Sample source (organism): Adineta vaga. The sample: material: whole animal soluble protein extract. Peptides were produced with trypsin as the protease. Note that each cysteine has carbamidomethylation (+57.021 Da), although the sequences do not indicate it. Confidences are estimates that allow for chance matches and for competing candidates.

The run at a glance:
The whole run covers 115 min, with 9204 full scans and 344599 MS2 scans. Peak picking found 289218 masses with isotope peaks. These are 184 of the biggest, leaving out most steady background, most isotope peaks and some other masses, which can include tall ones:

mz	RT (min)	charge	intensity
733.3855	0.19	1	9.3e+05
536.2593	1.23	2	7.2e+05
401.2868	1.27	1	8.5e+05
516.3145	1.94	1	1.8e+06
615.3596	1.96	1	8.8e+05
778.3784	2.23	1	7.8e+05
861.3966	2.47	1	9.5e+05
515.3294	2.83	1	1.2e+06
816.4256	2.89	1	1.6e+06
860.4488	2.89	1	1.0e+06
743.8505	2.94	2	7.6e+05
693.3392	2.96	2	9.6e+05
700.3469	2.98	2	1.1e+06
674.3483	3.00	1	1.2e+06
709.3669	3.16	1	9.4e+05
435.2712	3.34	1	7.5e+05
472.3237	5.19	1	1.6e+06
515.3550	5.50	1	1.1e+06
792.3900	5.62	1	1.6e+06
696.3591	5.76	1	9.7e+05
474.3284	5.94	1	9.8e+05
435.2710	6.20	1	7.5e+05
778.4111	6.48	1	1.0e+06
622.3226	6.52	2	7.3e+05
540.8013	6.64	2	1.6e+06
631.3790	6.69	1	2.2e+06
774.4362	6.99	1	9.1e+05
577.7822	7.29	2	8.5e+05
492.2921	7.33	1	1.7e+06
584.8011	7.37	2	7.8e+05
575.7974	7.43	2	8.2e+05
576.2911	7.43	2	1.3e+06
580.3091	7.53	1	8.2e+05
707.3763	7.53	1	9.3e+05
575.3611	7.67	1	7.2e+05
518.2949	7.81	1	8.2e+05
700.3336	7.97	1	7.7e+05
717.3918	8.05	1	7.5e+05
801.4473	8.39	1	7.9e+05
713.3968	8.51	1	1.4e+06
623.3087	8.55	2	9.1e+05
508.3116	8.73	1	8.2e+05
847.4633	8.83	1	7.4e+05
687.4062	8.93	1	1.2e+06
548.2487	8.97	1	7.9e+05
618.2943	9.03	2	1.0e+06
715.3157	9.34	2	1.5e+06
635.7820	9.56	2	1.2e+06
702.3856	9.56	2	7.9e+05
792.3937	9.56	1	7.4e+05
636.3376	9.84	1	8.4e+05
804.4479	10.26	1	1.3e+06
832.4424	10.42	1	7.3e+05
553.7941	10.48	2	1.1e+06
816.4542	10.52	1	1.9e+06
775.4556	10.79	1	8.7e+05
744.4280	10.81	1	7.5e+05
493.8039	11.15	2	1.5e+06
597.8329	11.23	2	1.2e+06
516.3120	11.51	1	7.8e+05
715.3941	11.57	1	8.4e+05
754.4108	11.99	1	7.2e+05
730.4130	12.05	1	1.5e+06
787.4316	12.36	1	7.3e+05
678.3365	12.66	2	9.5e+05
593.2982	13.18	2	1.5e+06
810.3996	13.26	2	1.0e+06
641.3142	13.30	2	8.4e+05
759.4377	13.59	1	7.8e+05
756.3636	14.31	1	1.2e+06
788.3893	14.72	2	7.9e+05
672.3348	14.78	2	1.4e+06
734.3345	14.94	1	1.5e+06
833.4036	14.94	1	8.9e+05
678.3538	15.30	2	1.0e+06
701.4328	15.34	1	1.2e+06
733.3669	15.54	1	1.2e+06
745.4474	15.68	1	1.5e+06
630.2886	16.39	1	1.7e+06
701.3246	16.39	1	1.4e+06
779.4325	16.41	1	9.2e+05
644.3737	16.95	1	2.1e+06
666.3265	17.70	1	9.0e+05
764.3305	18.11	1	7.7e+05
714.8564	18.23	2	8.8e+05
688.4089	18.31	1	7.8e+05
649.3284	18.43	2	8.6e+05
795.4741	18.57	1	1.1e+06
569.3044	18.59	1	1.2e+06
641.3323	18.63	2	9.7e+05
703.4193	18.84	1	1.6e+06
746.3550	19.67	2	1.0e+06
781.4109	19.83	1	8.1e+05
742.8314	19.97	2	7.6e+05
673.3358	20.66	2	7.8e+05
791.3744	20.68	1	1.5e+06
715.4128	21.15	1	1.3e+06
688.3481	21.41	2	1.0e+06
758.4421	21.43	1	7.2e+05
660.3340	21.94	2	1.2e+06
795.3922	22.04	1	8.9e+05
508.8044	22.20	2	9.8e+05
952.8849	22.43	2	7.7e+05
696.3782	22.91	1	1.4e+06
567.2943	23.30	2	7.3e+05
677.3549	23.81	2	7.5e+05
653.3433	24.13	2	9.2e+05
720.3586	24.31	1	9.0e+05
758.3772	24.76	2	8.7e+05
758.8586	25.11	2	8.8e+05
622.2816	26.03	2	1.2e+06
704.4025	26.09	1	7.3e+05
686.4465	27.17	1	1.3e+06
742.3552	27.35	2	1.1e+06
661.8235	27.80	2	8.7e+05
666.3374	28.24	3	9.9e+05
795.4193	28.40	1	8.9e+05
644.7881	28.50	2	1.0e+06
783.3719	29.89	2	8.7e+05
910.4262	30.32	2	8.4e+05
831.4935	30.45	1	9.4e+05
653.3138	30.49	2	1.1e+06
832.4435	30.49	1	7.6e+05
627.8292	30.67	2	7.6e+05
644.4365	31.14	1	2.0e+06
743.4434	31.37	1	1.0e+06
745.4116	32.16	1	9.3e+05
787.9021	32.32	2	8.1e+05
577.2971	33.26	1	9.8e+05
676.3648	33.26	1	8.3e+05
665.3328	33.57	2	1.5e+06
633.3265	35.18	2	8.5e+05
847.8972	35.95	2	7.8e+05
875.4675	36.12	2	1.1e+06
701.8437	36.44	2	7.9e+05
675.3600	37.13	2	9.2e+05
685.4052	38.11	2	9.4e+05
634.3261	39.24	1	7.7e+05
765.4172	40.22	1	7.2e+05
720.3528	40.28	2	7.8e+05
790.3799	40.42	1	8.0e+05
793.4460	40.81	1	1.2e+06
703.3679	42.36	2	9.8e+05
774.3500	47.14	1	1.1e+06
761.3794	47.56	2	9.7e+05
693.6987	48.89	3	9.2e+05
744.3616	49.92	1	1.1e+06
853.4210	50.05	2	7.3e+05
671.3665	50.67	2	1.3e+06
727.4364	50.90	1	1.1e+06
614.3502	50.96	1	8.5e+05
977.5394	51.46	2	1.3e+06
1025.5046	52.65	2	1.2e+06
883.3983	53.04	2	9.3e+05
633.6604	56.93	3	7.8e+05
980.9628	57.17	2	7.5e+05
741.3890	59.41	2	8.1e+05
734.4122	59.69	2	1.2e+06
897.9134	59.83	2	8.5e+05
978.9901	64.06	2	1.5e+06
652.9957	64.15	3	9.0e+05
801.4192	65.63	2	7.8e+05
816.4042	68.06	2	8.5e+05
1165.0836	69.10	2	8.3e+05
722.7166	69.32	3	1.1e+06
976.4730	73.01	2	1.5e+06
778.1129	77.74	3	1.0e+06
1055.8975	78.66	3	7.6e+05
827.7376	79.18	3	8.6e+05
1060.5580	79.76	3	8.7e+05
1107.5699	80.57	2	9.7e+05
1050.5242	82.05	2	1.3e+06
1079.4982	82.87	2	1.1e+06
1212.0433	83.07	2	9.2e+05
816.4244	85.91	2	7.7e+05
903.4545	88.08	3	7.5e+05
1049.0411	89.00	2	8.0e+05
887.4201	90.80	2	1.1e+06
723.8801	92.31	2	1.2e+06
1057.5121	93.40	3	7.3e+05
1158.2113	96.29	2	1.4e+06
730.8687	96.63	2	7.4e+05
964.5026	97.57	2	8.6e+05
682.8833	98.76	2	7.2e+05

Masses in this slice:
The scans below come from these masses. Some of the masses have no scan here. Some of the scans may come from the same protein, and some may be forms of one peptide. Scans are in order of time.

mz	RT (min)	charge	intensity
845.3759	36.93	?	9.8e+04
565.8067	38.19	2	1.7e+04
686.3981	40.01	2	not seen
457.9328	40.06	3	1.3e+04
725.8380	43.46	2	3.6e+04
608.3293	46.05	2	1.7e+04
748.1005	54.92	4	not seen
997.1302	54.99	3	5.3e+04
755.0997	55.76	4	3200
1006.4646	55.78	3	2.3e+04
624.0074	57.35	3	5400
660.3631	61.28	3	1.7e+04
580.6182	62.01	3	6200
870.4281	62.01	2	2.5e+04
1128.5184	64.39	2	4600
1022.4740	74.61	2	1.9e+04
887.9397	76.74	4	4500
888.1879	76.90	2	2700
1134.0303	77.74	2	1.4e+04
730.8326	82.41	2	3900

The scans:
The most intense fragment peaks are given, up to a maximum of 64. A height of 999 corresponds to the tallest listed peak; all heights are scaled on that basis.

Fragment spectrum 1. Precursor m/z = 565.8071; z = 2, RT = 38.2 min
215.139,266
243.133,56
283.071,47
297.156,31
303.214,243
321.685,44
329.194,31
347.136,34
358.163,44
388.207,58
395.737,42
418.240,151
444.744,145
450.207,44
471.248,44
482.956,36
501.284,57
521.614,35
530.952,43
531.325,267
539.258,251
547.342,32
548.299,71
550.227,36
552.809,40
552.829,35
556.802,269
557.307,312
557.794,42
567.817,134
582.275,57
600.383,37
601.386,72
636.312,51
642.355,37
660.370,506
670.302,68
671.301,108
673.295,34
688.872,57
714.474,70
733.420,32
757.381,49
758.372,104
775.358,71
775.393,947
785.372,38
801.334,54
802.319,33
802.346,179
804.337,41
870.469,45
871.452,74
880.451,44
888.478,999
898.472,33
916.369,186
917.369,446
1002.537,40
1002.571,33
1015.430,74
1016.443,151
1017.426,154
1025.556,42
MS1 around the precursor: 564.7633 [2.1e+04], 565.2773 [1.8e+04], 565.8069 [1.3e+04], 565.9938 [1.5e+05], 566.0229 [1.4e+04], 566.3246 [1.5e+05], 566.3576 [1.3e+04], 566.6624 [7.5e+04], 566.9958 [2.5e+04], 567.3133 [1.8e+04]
Proposed sequence: EILDELDKR
Confidence: almost certain
Annotation:
ion	m/z
a2	215.14
b2	243.13
y2	303.21
y5-H2O++	321.69
int LDE	358.16
y6++	388.21
y3	418.24
y7++	444.74
b4	471.25
y8++	501.28
y4	531.33
prec-H2O++	556.80
prec-H2O++ iso1	557.31
b5-H2O	582.28
y5-H2O	642.36
y5	660.37
y6-H2O	757.38
y6-NH3	758.37
y6	775.39
y7-H2O	870.47
y7-NH3	871.45
y7	888.48

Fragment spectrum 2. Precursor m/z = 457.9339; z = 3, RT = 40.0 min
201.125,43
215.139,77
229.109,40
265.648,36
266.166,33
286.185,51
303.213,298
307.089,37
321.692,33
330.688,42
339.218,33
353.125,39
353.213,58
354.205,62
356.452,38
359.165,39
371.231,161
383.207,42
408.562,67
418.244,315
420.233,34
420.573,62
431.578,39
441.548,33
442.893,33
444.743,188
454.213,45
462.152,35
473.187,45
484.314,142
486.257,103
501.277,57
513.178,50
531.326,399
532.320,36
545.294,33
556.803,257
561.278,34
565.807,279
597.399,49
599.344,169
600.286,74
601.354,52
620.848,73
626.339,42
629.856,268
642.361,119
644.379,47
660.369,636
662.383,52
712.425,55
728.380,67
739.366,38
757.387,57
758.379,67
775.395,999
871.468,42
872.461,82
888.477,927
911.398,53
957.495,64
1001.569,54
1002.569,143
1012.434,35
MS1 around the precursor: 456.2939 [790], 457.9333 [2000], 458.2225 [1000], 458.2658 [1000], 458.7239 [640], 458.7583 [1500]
Compared with scan 1, this peptide measures about 241.18 Da heavier. The peaks in common include that scan's y2, y3, y4, y5, y6, y7 and y7++. Moved by the same mass: scan 1's b2 to 484.31 (b4 here), b4 to 712.43 (b6 here).
Proposed sequence: LKEILDELDKR
Confidence: almost certain
Annotation:
ion	m/z
y4++	266.17
y2-NH3	286.19
y2	303.21
y5++	330.69
b3-NH3	354.21
b3	371.23
y3	418.24
y7++	444.74
int DELD	473.19
b4	484.31
int ELDK	486.26
y4	531.33
y9-H2O++	556.80
y9++	565.81
b5	597.40
b10++	599.34
y10-H2O++	620.85
y10++	629.86
y5-H2O	642.36
y5	660.37
b6	712.43
y6-H2O	757.39
y6-NH3	758.38
y6	775.40
y7	888.48
y8	1001.57

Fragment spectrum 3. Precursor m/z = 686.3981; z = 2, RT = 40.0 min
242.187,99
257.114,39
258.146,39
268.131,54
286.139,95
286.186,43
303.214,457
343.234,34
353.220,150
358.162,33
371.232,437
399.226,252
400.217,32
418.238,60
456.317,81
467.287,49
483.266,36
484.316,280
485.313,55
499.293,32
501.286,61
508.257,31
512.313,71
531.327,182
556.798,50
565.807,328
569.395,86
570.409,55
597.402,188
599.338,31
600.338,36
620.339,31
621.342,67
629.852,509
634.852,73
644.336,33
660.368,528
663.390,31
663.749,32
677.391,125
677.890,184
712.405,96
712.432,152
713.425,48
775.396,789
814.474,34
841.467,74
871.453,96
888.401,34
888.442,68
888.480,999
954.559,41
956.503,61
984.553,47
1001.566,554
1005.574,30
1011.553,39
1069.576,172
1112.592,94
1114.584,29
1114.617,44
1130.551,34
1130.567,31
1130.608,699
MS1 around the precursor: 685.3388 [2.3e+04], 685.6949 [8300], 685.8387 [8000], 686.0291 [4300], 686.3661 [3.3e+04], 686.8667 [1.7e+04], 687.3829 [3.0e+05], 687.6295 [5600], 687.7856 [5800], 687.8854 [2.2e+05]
The same neutral mass as scan 2, at another charge and at about the same time. The peaks in common include that scan's y3, y4, y5, y6, y7, y8, y9++ and y10++.
Proposed sequence: LKEILDELDKR
Confidence: almost certain
Annotation:
ion	m/z
b2	242.19
int KE	258.15
y2-NH3	286.19
y2	303.21
a3	343.23
b3-H2O	353.22
int LDE	358.16
b3	371.23
y3	418.24
a4	456.32
b4-NH3	467.29
b4	484.32
y8++	501.29
y4	531.33
y9-H2O++	556.80
y9++	565.81
b5	597.40
b10++	599.34
y10-NH3++	621.34
y10++	629.85
y5	660.37
prec-H2O++	677.39
prec-NH3++	677.89
b6	712.43
y6	775.40
b7	841.47
y7-NH3	871.45
y7	888.48
b8	954.56
y8	1001.57
b9	1069.58
y9-H2O	1112.59
y9	1130.61

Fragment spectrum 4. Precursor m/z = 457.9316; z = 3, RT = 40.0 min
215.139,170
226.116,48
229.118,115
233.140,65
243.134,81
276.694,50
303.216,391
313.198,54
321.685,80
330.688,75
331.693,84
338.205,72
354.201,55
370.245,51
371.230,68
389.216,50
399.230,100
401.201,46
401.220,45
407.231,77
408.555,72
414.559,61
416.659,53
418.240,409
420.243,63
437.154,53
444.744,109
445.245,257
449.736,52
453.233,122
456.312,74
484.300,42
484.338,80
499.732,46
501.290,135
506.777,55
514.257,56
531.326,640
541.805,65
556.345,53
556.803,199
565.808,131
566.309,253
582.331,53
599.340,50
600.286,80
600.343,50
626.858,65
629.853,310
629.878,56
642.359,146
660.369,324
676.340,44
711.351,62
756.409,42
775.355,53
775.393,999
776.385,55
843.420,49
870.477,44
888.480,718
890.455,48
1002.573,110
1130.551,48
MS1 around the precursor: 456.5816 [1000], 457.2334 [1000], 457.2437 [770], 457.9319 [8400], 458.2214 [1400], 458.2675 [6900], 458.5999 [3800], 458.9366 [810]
Same precursor as scan 2 and at about the same time. The peaks in common include scan 2's y4, y5, y5++, y6, y7, y7++, y9++ and y10++.
Proposed sequence: LKEILDELDKR
Confidence: almost certain
Annotation:
ion	m/z
int EI-CO	215.14
int LD	229.12
int EI	243.13
y2	303.22
y5-H2O++	321.69
y5++	330.69
b3-NH3	354.20
b3	371.23
y3	418.24
y7++	444.74
y8++	501.29
y4	531.33
y9-H2O++	556.80
y9++	565.81
b10++	599.34
y10++	629.85
y5-H2O	642.36
y5	660.37
y6	775.39
y7-H2O	870.48
y7	888.48

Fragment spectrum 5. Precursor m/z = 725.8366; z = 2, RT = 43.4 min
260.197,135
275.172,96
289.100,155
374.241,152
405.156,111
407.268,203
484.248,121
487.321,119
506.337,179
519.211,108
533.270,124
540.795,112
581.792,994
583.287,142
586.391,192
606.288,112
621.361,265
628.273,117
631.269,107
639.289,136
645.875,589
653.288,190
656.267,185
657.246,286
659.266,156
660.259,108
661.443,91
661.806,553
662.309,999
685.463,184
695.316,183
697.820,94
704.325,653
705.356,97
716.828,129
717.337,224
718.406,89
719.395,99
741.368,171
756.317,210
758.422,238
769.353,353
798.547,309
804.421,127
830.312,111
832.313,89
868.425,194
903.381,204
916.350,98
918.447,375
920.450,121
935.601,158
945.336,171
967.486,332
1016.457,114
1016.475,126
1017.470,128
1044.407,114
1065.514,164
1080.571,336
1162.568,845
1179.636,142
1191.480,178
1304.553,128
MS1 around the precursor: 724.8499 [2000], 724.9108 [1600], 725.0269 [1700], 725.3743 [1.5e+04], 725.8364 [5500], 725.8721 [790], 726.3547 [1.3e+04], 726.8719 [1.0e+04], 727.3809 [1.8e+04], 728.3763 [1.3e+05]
Proposed sequence: GACPFCHDVFLK
Confidence: almost certain
Annotation:
ion	m/z
y2	260.20
b3	289.10
y3	407.27
y4	506.34
y8++	533.27
y9++	581.79
y5	621.36
y10-NH3++	653.29
int PFCHD	657.25
y10++	661.81
prec-H2O++	716.83
prec-H2O++ iso1	717.34
int PFCHDV	756.32
y6	758.42
b7	830.31
y7	918.45
b8	945.34
b9	1044.41
y8	1065.51
y9	1162.57
b10	1191.48
b11	1304.55

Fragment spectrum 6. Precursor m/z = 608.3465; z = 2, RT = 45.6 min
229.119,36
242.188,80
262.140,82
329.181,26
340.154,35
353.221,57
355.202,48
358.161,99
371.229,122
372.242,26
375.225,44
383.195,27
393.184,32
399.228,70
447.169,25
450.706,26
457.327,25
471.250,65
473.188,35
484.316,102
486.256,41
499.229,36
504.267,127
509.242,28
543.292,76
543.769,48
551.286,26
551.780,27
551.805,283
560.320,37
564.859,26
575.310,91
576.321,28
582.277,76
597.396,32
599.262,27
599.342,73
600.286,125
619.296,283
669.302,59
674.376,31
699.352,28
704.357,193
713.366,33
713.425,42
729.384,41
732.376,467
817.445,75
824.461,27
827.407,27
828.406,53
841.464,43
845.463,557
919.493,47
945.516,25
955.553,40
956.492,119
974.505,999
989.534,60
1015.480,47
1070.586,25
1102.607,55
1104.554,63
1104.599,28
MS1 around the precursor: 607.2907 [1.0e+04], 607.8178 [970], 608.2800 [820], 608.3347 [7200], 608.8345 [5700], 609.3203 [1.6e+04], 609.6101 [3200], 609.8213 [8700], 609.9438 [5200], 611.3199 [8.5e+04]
Compared with scan 4, the neutral mass is about 156.09 Da lighter. Recurring here: that scan's b3. Moved by the same mass: that scan's y3 to 262.14 (y2 here), y4 to 375.23 (y3 here), y5 to 504.27 (y4 here), y6 to 619.30 (y5 here), y7 to 732.38 (y6 here).
Proposed sequence: LKEILDELDK
Confidence: almost certain
Annotation:
ion	m/z
b2	242.19
y2	262.14
b3-H2O	353.22
int LDE	358.16
b3	371.23
y3	375.23
int DELD	473.19
b4	484.32
y4-H2O	486.26
y4	504.27
y9-NH3++	543.29
y9++	551.81
b5	597.40
prec-H2O++	599.34
y5	619.30
y6	732.38
b7	841.46
y7	845.46
y8-H2O	956.49
y8	974.51
y9	1102.61
Likely co-fragmented peptide: IDATIEESLAR/2 at m/z 609.32, with b2 229.12, y6 704.36, y7 817.45, y9 989.53, y10 1104.55

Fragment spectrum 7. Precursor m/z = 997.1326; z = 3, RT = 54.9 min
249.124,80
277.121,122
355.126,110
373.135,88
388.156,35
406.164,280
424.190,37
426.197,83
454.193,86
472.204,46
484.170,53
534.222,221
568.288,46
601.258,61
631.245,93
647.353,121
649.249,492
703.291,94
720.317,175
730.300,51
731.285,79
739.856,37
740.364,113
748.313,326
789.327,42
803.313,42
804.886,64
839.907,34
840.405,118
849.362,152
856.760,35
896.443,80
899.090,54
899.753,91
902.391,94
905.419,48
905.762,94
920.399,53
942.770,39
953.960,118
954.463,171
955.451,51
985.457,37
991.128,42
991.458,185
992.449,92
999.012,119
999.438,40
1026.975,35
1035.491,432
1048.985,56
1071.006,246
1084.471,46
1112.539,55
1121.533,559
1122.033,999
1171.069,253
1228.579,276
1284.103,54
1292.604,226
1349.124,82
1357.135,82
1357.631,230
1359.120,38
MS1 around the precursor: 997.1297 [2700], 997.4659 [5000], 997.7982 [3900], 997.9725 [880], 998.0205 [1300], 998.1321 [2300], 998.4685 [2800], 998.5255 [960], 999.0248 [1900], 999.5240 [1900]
Proposed sequence: FEEQDVTAYDLAESQQHDHVCQVLK
Confidence: almost certain
Annotation:
ion	m/z
a2	249.12
b2	277.12
int EQD-H2O	355.13
int EQD	373.14
b3-H2O	388.16
b3	406.16
int EQDV	472.20
b4	534.22
y9++	568.29
b5-H2O	631.25
y5	647.35
b5	649.25
a6	720.32
b6-H2O	730.30
b6-NH3	731.29
y12++	739.86
b6	748.31
y14++	839.91
b7	849.36
y15++	896.44
b8-H2O	902.39
b8	920.40
y16++	953.96
y16++ iso1	954.46
prec-H2O+++	991.13
prec-NH3+++	991.46
y17-NH3++	1026.98
y17++	1035.49
y18++	1071.01
y19-H2O++	1112.54
y19++	1121.53
y19++ iso1	1122.03
y20++	1171.07
y21++	1228.58
y22-NH3++	1284.10
y22++	1292.60
y23++	1357.14
y23++ iso1	1357.63

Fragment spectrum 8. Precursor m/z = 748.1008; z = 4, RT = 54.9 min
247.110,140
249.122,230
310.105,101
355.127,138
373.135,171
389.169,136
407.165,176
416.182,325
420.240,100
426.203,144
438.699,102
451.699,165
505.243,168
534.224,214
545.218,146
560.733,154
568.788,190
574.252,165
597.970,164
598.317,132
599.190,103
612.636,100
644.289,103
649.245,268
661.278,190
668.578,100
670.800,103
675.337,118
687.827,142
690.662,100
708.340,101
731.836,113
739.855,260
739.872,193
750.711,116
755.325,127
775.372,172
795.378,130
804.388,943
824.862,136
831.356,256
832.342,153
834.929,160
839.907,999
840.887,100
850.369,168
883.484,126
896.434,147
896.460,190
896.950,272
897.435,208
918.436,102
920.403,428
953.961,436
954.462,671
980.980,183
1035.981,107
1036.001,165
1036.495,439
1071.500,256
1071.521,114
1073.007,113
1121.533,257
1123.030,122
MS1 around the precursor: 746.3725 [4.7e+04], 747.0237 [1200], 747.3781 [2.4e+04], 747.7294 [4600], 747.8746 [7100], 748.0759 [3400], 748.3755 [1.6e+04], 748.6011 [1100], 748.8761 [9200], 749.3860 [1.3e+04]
The same neutral mass as scan 7, in a different charge state and at about the same time. Recurring here: scan 7's b4, b5, b8, y12++, y14++, y15++, y16++ and y19++.
Proposed sequence: FEEQDVTAYDLAESQQHDHVCQVLK
Confidence: highly likely
Annotation:
ion	m/z
a2	249.12
int EQD-H2O	355.13
int EQD	373.14
int AESQ	416.18
b4	534.22
y15+++	597.97
b5	649.25
y11-NH3++	687.83
y17+++	690.66
y12++	739.86
y13-H2O++	795.38
y13++	804.39
b7-H2O	831.36
b7-NH3	832.34
y14++	839.91
y7	883.48
y15++	896.43
b8	920.40
y16++	953.96
y16++ iso1	954.46
y19++	1121.53

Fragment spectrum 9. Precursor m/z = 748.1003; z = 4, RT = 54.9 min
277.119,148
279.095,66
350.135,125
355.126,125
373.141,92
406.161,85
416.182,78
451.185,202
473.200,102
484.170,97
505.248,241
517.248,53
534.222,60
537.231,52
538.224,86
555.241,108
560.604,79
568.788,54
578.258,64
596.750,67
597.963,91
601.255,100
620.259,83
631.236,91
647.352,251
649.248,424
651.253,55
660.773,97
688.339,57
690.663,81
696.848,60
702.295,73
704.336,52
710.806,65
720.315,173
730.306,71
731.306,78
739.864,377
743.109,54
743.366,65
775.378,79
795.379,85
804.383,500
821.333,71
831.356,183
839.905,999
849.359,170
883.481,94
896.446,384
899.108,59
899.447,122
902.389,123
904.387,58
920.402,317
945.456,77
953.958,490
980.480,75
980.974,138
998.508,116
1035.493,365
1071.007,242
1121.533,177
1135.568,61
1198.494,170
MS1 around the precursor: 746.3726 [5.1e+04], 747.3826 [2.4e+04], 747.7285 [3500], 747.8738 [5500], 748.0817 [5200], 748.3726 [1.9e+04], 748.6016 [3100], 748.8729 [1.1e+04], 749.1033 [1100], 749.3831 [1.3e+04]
The same precursor as scan 8 and at about the same time. The peaks in common include that scan's y12++, y13++, y14++, y15++, y15+++, y16++, y17+++ and y19++.
Proposed sequence: FEEQDVTAYDLAESQQHDHVCQVLK
Confidence: almost certain
Annotation:
ion	m/z
b2	277.12
int AYD	350.14
b3	406.16
int TAYD	451.19
int ESQQ	473.20
b4	534.22
y15+++	597.96
b5-H2O	631.24
y5	647.35
b5	649.25
y17+++	690.66
b6-H2O	730.31
y12++	739.86
y13-H2O++	795.38
y13++	804.38
b7-H2O	831.36
y14++	839.91
b7	849.36
y7	883.48
y15++	896.45
b8-H2O	902.39
b8	920.40
y16-NH3++	945.46
y16++	953.96
y8	998.51
y17++	1035.49
y18++	1071.01
y19++	1121.53
y9	1135.57
b10	1198.49

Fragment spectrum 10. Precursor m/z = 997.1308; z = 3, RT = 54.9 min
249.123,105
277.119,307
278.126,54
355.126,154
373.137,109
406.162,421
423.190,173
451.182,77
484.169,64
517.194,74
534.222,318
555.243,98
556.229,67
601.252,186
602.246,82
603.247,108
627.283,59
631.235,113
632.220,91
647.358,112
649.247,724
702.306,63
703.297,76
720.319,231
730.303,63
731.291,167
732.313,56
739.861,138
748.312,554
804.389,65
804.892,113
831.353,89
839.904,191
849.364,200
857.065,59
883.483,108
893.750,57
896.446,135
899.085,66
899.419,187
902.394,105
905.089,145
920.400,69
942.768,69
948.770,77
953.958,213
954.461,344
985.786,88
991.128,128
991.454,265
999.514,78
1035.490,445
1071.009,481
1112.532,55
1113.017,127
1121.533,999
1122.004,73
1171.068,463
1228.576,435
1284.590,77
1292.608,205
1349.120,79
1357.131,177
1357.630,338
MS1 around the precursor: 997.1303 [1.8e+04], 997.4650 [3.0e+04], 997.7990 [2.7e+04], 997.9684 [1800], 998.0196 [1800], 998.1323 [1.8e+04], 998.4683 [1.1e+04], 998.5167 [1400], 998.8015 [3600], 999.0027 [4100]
The same neutral mass as scan 9, at another charge and at about the same time. The peaks in common include that scan's y12++, y13++, y14++, y15++, y16++, y17++, y18++ and y19++.
Proposed sequence: FEEQDVTAYDLAESQQHDHVCQVLK
Confidence: almost certain
Annotation:
ion	m/z
a2	249.12
b2	277.12
int EQD-H2O	355.13
int EQD	373.14
b3	406.16
int TAYD	451.18
b4-NH3	517.19
b4	534.22
b5-H2O	631.24
b5-NH3	632.22
y5	647.36
b5	649.25
a6	720.32
b6-H2O	730.30
b6-NH3	731.29
y12++	739.86
b6	748.31
y13++	804.39
y13++ iso1	804.89
b7-H2O	831.35
y14++	839.90
b7	849.36
y7	883.48
y15++	896.45
b8-H2O	902.39
y23+++	905.09
b8	920.40
y16++	953.96
y16++ iso1	954.46
prec-H2O+++	991.13
prec-NH3+++	991.45
y17++	1035.49
y18++	1071.01
y19-H2O++	1112.53
y19-NH3++	1113.02
y19++	1121.53
y20++	1171.07
y21++	1228.58
y22++	1292.61
y23++	1357.13
y23++ iso1	1357.63

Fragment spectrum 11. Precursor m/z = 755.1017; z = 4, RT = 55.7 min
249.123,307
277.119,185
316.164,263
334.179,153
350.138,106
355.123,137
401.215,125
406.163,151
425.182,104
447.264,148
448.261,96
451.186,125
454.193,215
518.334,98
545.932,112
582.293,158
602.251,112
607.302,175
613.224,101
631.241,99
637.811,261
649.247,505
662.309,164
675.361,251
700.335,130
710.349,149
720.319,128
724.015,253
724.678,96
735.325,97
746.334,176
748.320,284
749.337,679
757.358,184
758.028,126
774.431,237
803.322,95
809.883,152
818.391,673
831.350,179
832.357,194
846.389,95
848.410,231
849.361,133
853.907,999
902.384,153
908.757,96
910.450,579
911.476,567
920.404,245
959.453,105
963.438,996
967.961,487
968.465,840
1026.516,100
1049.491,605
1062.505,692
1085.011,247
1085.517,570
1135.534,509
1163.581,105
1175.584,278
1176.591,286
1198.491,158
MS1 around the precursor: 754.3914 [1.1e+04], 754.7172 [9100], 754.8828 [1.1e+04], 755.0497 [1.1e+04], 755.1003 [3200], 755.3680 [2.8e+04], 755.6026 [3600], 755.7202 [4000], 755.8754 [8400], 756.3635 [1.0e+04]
Proposed sequence: FEEQDVTAYDLAESQQHDHVCQVLR
Confidence: almost certain
Annotation:
ion	m/z
a2	249.12
b2	277.12
b3	406.16
int TAYD	451.19
y13+++	545.93
y9++	582.29
y15+++	607.30
b5-H2O	631.24
y10-NH3++	637.81
b5	649.25
y5	675.36
y11++	710.35
a6	720.32
b6	748.32
y19+++	757.36
y6	774.43
y13-NH3++	809.88
y13++	818.39
b7-H2O	831.35
b7	849.36
y14++	853.91
b8-H2O	902.38
y15++	910.45
b8	920.40
y16-NH3++	959.45
y16++	967.96
y16++ iso1	968.47
y8	1026.52
y17++	1049.49
y18++	1085.01
y18++ iso1	1085.52
y19++	1135.53
y9	1163.58
b10	1198.49

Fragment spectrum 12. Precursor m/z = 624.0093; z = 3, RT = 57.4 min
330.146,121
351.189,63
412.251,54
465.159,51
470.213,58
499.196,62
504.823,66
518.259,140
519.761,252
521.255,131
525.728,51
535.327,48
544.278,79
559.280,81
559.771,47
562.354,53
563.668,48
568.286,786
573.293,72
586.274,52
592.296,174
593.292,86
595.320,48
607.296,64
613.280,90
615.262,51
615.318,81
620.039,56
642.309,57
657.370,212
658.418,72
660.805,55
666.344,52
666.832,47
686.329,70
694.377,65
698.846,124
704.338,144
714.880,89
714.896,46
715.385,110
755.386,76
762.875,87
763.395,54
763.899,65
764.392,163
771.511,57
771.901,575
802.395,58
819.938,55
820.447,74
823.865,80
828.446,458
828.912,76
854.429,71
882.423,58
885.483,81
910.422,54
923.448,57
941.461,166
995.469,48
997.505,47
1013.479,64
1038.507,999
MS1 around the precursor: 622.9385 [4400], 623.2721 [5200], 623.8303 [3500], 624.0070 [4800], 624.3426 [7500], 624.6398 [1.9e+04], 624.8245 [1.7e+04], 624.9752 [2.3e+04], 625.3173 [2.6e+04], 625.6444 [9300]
Proposed sequence: TLLNDGDDQKLHLFIK
Confidence: highly likely
Annotation:
ion	m/z
b11++	607.30
y11++	657.37
b12-H2O++	666.83
y12++	714.88
y12++ iso1	715.39
y13-NH3++	763.40
y13-NH3++ iso1	763.90
y13++	771.90
y14-NH3++	819.94
y14-NH3++ iso1	820.45
y14++	828.45

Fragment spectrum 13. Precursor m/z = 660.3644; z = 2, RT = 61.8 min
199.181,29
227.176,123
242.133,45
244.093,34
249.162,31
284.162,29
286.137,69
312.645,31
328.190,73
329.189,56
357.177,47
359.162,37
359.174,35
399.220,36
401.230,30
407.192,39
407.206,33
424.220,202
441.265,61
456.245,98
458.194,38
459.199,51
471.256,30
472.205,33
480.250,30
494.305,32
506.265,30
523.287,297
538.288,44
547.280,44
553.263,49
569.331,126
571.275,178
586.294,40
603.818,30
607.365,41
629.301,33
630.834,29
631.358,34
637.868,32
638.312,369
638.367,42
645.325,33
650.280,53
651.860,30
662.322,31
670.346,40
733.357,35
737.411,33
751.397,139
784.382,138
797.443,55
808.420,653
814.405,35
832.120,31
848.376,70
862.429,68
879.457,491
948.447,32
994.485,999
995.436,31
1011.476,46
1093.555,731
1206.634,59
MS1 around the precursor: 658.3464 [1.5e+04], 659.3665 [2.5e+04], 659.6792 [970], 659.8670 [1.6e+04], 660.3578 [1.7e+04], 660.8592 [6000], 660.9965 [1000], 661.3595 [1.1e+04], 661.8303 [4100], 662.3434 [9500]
Proposed sequence: LLVDAGLDVNYK
Confidence: almost certain
Annotation:
ion	m/z
a2	199.18
b2	227.18
int DAG	244.09
int VDA	286.14
int DAGL	357.18
y3-NH3	407.19
y3	424.22
b4	441.27
b5-H2O	494.31
y4-NH3	506.27
y4	523.29
y10++	547.28
b6	569.33
y11++	603.82
y5	638.31
prec-NH3++	651.86
y6	751.40
b8	797.44
y7	808.42
y8-NH3	862.43
y8	879.46
y9	994.49
y10	1093.56
y11	1206.63

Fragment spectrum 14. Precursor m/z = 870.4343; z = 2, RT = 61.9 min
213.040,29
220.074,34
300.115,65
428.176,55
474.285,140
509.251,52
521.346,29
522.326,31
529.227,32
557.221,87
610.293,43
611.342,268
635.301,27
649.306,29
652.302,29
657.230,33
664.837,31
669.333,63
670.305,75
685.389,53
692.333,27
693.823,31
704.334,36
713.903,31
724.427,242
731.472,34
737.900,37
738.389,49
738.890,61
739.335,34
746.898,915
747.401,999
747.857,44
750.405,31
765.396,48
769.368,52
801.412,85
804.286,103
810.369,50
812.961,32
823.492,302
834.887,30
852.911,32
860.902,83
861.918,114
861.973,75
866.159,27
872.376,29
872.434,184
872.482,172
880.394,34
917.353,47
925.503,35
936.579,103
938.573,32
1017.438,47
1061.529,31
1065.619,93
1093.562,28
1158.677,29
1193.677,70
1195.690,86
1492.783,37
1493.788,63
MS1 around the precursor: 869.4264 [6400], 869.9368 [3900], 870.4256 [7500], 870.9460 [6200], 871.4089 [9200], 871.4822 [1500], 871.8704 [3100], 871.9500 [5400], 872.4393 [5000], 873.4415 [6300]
Proposed sequence: SCPSDQEIVLHWIR
Confidence: almost certain
Annotation:
ion	m/z
a2	220.07
int PSDQ	428.18
y3	474.29
int PSDQE	557.22
y4	611.34
b6-H2O	657.23
int PSDQEI	670.31
y5	724.43
y12-H2O++	737.90
y12-NH3++	738.39
y12-NH3++ iso1	738.89
y12++	746.90
y12++ iso1	747.40
b7	804.29
y6	823.49
prec-NH3++	861.92
b8	917.35
y7	936.58
y8	1065.62
y9	1193.68
y12	1492.78
y12 iso1	1493.79

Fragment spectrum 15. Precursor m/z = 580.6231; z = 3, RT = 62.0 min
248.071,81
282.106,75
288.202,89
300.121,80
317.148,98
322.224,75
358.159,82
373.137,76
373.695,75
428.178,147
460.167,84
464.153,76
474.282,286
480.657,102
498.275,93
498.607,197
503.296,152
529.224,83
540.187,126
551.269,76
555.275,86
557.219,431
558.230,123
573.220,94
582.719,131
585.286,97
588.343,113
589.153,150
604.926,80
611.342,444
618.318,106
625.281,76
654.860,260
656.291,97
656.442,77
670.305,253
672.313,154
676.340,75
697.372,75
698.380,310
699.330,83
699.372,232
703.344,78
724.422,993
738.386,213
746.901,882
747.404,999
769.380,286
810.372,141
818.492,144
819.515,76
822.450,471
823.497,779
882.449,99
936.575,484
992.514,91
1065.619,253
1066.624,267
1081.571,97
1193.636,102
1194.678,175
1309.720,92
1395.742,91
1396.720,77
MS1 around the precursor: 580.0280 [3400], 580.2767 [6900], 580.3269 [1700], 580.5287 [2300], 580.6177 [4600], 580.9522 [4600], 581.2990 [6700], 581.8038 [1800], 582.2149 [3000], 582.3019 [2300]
Same neutral mass as scan 14, in a different charge state and at about the same time. The peaks in common include that scan's y3, y4, y5, y6, y7, y8 and y12++.
Proposed sequence: SCPSDQEIVLHWIR
Confidence: almost certain
Annotation:
ion	m/z
b2	248.07
y2	288.20
int PSD	300.12
int DQE	373.14
int PSDQ	428.18
int SDQE	460.17
y3	474.28
int PSDQE	557.22
y9-H2O++	588.34
y4	611.34
b11-NH3++	625.28
y10++	654.86
int PSDQEI	670.31
y11++	698.38
y5	724.42
y12-NH3++	738.39
y12++	746.90
y12++ iso1	747.40
y6	823.50
y7	936.58
y8	1065.62
y8 iso1	1066.62
y11	1395.74

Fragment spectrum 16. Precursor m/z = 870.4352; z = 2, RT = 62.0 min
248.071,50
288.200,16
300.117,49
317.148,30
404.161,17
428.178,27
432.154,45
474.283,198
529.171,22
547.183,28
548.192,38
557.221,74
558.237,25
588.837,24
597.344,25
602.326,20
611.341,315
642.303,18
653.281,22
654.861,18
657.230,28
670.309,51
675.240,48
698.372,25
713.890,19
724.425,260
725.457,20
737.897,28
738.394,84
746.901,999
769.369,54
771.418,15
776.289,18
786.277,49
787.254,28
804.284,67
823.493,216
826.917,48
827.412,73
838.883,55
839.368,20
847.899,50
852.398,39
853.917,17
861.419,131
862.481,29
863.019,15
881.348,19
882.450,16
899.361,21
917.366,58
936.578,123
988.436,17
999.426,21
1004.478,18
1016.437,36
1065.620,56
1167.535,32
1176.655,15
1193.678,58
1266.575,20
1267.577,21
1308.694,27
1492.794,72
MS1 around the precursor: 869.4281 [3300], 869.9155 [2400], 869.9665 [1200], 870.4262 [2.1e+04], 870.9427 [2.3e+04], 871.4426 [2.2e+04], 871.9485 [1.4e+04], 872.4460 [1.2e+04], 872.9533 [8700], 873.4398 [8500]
Same precursor as scan 14 and at about the same time. Recurring here: scan 14's y4, y5, y6, y7, y8, y9, y12 and y12++.
Proposed sequence: SCPSDQEIVLHWIR
Confidence: almost certain
Annotation:
ion	m/z
b2	248.07
y2	288.20
int PSD	300.12
a4	404.16
int PSDQ	428.18
b4	432.15
y3	474.28
b5-H2O	529.17
b5	547.18
int PSDQE	557.22
y9++	597.34
y4	611.34
y10++	654.86
b6-H2O	657.23
int PSDQEI	670.31
b6	675.24
y11++	698.37
y5	724.43
y12-H2O++	737.90
y12++	746.90
a7	776.29
b7-H2O	786.28
b7-NH3	787.25
b7	804.28
y6	823.49
y13++	826.92
y13++ iso1	827.41
prec-H2O++	861.42
b8-H2O	899.36
b8	917.37
y7	936.58
a9	988.44
b9	1016.44
y8	1065.62
y9-NH3	1176.66
y9	1193.68
b11	1266.58
b11 iso1	1267.58
y10	1308.69
y12	1492.79

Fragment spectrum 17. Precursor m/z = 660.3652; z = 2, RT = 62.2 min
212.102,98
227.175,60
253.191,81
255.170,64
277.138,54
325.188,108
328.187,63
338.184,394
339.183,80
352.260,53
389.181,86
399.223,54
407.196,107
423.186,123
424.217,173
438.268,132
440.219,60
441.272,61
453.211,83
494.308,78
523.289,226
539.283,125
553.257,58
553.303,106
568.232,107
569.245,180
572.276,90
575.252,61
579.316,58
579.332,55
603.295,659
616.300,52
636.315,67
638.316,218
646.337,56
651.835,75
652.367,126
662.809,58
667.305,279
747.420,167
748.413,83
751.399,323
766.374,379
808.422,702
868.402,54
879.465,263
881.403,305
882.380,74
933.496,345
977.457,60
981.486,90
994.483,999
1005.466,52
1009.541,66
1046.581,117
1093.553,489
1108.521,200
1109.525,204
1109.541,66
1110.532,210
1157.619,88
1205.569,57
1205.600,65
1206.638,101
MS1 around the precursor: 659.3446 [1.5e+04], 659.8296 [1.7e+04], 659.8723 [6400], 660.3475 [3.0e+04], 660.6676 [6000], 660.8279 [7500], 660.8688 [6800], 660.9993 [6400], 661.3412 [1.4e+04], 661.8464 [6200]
The same precursor as scan 13 and at about the same time. Shared peaks include that scan's y4, y5, y6, y7, y8, y9, y10 and y11.
Proposed sequence: LLVDAGLDVNYK
Confidence: almost certain
Annotation:
ion	m/z
b2	227.18
int LVD	328.19
int LVDA	399.22
y3-NH3	407.20
y3	424.22
b4	441.27
y4	523.29
y5	638.32
y6	751.40
y7	808.42
y8	879.47
y9-NH3	977.46
y9	994.48
y10	1093.55
y11	1206.64
Likely co-fragmented peptide: IPNLDVVDDYR/2 at m/z 659.84, with b3 325.19, y2 338.18, b4 438.27, y3 453.21, b6 652.37, y5 667.31, y6 766.37, y7 881.40, b9 981.49, y9 1108.52

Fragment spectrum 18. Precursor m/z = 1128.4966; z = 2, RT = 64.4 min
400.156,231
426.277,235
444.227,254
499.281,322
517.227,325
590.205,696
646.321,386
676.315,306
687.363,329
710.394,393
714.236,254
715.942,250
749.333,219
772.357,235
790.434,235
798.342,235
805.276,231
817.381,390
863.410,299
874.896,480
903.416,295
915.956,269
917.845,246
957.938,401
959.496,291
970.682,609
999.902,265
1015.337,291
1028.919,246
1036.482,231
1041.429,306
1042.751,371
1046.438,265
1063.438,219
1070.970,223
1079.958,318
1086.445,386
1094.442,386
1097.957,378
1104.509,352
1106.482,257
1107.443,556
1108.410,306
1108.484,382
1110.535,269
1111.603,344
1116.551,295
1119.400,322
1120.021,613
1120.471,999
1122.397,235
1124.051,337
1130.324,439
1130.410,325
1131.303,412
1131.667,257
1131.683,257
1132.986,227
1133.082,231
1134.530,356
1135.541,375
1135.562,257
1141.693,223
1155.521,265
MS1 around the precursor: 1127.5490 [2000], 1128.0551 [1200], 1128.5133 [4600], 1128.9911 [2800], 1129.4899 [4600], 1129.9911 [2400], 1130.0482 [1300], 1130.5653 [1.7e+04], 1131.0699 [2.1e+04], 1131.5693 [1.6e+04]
Proposed sequence: unassigned

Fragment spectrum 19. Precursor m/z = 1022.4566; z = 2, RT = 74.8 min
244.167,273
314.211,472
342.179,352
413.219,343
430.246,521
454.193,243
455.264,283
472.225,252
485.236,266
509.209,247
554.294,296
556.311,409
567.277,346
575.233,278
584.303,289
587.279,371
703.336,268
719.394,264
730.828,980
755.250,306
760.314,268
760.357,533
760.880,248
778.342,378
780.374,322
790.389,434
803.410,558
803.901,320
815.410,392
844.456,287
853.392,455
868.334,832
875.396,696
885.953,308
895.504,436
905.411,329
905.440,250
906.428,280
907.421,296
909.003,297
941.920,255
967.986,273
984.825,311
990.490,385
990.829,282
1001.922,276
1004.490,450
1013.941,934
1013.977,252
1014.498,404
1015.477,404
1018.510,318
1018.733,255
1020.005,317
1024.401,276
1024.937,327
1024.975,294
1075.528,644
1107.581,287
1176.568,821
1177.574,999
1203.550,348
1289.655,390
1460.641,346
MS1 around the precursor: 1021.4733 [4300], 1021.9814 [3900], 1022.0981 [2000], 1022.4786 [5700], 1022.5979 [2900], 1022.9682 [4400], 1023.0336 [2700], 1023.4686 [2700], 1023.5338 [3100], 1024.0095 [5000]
Proposed sequence: FM(+15.99)CGNEITGLDCSLWPK
Confidence: almost certain
Annotation:
ion	m/z
y2	244.17
y3-NH3	413.22
y3	430.25
b6	755.25
y6	790.39
b7	868.33
y15++	875.40
y7	905.41
prec-NH3++	1013.94
y8	1018.51
y9	1075.53
y10	1176.57
y10 iso1	1177.57
y11	1289.66

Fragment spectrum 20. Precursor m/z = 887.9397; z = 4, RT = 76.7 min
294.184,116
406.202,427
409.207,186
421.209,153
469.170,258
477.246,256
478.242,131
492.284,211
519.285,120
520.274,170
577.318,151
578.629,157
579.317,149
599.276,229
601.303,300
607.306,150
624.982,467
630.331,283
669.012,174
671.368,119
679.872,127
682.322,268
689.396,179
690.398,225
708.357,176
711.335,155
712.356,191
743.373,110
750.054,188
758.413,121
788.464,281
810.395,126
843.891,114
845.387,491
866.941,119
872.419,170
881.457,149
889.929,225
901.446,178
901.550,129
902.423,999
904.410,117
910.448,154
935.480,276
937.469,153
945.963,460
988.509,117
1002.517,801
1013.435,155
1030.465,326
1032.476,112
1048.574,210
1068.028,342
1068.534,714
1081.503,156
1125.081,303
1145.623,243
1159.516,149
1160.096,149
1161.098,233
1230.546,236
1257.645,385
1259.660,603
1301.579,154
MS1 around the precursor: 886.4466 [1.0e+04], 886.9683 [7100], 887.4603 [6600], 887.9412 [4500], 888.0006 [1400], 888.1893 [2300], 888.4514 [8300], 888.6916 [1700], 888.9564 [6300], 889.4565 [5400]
Proposed sequence: LLAHHANPNHQNQSGISALMLAAEQGYFECVK
Confidence: highly likely
Annotation:
ion	m/z
b17+++	607.31
y5	682.32
b20+++	712.36
b21+++	750.05
b15++	810.40
y6	845.39
b16++	866.94
b17-H2O++	901.45
y7	902.42
b17++	910.45
b18-NH3++	937.47
b18++	945.96
b19++	1002.52
y8-NH3	1013.44
y8	1030.47
b20++	1068.03
b20++ iso1	1068.53
y9	1159.52
b22++	1160.10
y10	1230.55
y11	1301.58
Likely co-fragmented peptide: GDGAANIQLNIEGIDFK/2 at m/z 887.95, with y3 409.21, y5 579.32, b7 599.28, y6 708.36, y8 935.48, y9 1048.57

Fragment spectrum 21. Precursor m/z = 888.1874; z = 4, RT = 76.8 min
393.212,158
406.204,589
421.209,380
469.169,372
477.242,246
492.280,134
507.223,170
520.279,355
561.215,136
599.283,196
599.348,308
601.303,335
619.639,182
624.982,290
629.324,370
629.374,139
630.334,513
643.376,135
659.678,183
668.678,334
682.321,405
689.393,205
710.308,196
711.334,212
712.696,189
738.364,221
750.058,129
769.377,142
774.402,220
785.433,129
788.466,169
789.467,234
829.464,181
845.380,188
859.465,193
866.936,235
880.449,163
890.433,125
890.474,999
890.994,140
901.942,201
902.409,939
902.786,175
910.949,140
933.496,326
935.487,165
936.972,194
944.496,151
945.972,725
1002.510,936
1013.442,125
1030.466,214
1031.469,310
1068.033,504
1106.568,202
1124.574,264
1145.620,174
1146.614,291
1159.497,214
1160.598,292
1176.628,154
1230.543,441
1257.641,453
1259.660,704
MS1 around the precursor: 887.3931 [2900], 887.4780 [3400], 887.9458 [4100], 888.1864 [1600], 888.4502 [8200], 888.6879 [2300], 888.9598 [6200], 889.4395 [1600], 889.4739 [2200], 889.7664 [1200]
Proposed sequence: LLAHHANPNHQNQSGISALMLAAEQGYFECVK via the M+1 peak
Confidence: highly likely
Annotation:
ion	m/z
y8-NH3++	507.22
b6	643.38
b19+++	668.68
y5	682.32
b13++	738.36
b21+++	750.06
y6	845.38
b16++	866.94
b17-NH3++	901.94
y7	902.41
b18-H2O++	936.97
b18++	945.97
b19++	1002.51
y8-NH3	1013.44
y8	1030.47
y8 iso1	1031.47
b20++	1068.03
b21++	1124.57
y9	1159.50
y10	1230.54

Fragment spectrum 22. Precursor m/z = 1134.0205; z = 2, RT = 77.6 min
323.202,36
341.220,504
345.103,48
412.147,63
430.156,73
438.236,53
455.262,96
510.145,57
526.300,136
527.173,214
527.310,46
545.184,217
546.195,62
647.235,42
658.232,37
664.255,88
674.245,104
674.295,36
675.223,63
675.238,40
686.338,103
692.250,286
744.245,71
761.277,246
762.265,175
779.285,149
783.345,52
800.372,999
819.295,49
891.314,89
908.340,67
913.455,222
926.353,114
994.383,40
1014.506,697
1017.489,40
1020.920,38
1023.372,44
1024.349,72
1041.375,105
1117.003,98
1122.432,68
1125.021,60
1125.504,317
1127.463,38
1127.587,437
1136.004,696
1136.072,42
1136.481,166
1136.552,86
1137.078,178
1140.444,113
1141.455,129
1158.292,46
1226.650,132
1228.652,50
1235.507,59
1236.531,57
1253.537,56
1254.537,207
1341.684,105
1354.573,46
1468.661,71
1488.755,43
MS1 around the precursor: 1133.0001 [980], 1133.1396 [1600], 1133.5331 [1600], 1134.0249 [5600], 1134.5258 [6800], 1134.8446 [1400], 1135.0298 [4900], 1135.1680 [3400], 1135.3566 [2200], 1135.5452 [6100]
Proposed sequence: EADNDFSFDVITINCANPPK
Confidence: almost certain
Annotation:
ion	m/z
y3	341.22
int DND	345.10
b4-H2O	412.15
b4	430.16
y4-NH3	438.24
y4	455.26
y5	526.30
b5-H2O	527.17
b5	545.18
a6	664.26
b6-H2O	674.25
b6-NH3	675.22
y6	686.34
b6	692.25
b7-H2O	761.28
b7-NH3	762.27
b7	779.29
y7-NH3	783.35
y7	800.37
b8-H2O	908.34
y8	913.46
b8	926.35
y9	1014.51
b9-H2O	1023.37
b9-NH3	1024.35
b9	1041.38
b10-H2O	1122.43
prec-H2O++	1125.02
prec-NH3++	1125.50
y10	1127.59
b10	1140.44
b10 iso1	1141.46
y11	1226.65
b11-H2O	1235.51
b11	1253.54
y12	1341.68
b12	1354.57
y13	1488.76

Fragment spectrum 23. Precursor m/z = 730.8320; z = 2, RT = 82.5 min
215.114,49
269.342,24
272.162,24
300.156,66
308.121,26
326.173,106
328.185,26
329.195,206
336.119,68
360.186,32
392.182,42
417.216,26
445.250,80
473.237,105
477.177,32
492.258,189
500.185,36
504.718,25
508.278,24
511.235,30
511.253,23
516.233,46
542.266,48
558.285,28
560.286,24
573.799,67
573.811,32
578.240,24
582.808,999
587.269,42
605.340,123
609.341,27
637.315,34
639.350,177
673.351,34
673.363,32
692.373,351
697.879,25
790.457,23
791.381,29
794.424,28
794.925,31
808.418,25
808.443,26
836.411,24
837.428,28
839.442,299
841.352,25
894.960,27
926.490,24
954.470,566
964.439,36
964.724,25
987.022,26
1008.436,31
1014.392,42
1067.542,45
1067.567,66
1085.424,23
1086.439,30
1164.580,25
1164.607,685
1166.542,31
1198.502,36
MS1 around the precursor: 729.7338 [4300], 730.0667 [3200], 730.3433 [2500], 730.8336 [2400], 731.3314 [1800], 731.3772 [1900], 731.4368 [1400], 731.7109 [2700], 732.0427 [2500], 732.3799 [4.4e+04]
Proposed sequence: no confident match

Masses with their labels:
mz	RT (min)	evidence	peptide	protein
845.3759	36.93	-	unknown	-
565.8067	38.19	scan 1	EILDELDKR	a variant or close relative of Beta-galactosidase (A0A813NY09)
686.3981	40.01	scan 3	LKEILDELDKR	a variant or close relative of Beta-galactosidase (A0A813NY09)
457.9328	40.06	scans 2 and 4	LKEILDELDKR	a variant or close relative of Beta-galactosidase (A0A813NY09)
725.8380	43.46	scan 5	GACPFCHDVFLK	CLIC N-terminal domain-containing protein (A0A815ERM4)
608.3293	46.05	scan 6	LKEILDELDK	a variant or close relative of Beta-galactosidase (A0A813NY09)
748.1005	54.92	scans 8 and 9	FEEQDVTAYDLAESQQHDHVCQVLK	a variant or close relative of Beta-galactosidase (A0A813NY09)
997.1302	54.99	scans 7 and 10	FEEQDVTAYDLAESQQHDHVCQVLK	a variant or close relative of Beta-galactosidase (A0A813NY09)
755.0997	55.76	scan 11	FEEQDVTAYDLAESQQHDHVCQVLR	a variant or close relative of Beta-galactosidase (A0A813NY09)
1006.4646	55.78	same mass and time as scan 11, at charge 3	FEEQDVTAYDLAESQQHDHVCQVLR	a variant or close relative of Beta-galactosidase (A0A813NY09)
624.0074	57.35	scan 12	TLLNDGDDQKLHLFIK	CLIC N-terminal domain-containing protein (A0A815ERM4)
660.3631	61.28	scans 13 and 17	LLVDAGLDVNYK	a variant or close relative of Beta-galactosidase (A0A813NY09)
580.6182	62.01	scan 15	SCPSDQEIVLHWIR	CLIC N-terminal domain-containing protein (A0A815ERM4)
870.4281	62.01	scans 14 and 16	SCPSDQEIVLHWIR	CLIC N-terminal domain-containing protein (A0A815ERM4)
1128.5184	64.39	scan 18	unknown	-
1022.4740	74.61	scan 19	FM(+15.99)CGNEITGLDCSLWPK	CLIC N-terminal domain-containing protein (A0A815ERM4)
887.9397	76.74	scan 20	LLAHHANPNHQNQSGISALMLAAEQGYFECVK	a variant or close relative of Beta-galactosidase (A0A813NY09)
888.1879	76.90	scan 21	LLAHHANPNHQNQSGISALMLAAEQGYFECVK via the M+1 peak	a variant or close relative of Beta-galactosidase (A0A813NY09)
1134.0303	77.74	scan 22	EADNDFSFDVITINCANPPK	a variant or close relative of CLIC N-terminal domain-containing protein (A0A815ERM4)
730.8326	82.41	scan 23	unknown	-

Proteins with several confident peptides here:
- Scans 1, 2, 3, 4, 6, 7, 8, 9, 10, 11, 13, 17, 20 and 21: 7 peptides of Beta-galactosidase (EDS130_LOCUS1856, A0A813NY09, Adineta ricciae) or of its close relatives.
- Scans 5, 12, 14, 15, 16, 19 and 22: 5 peptides of CLIC N-terminal domain-containing protein (XAT740_LOCUS29644, A0A815ERM4, Adineta ricciae) or of its close relatives.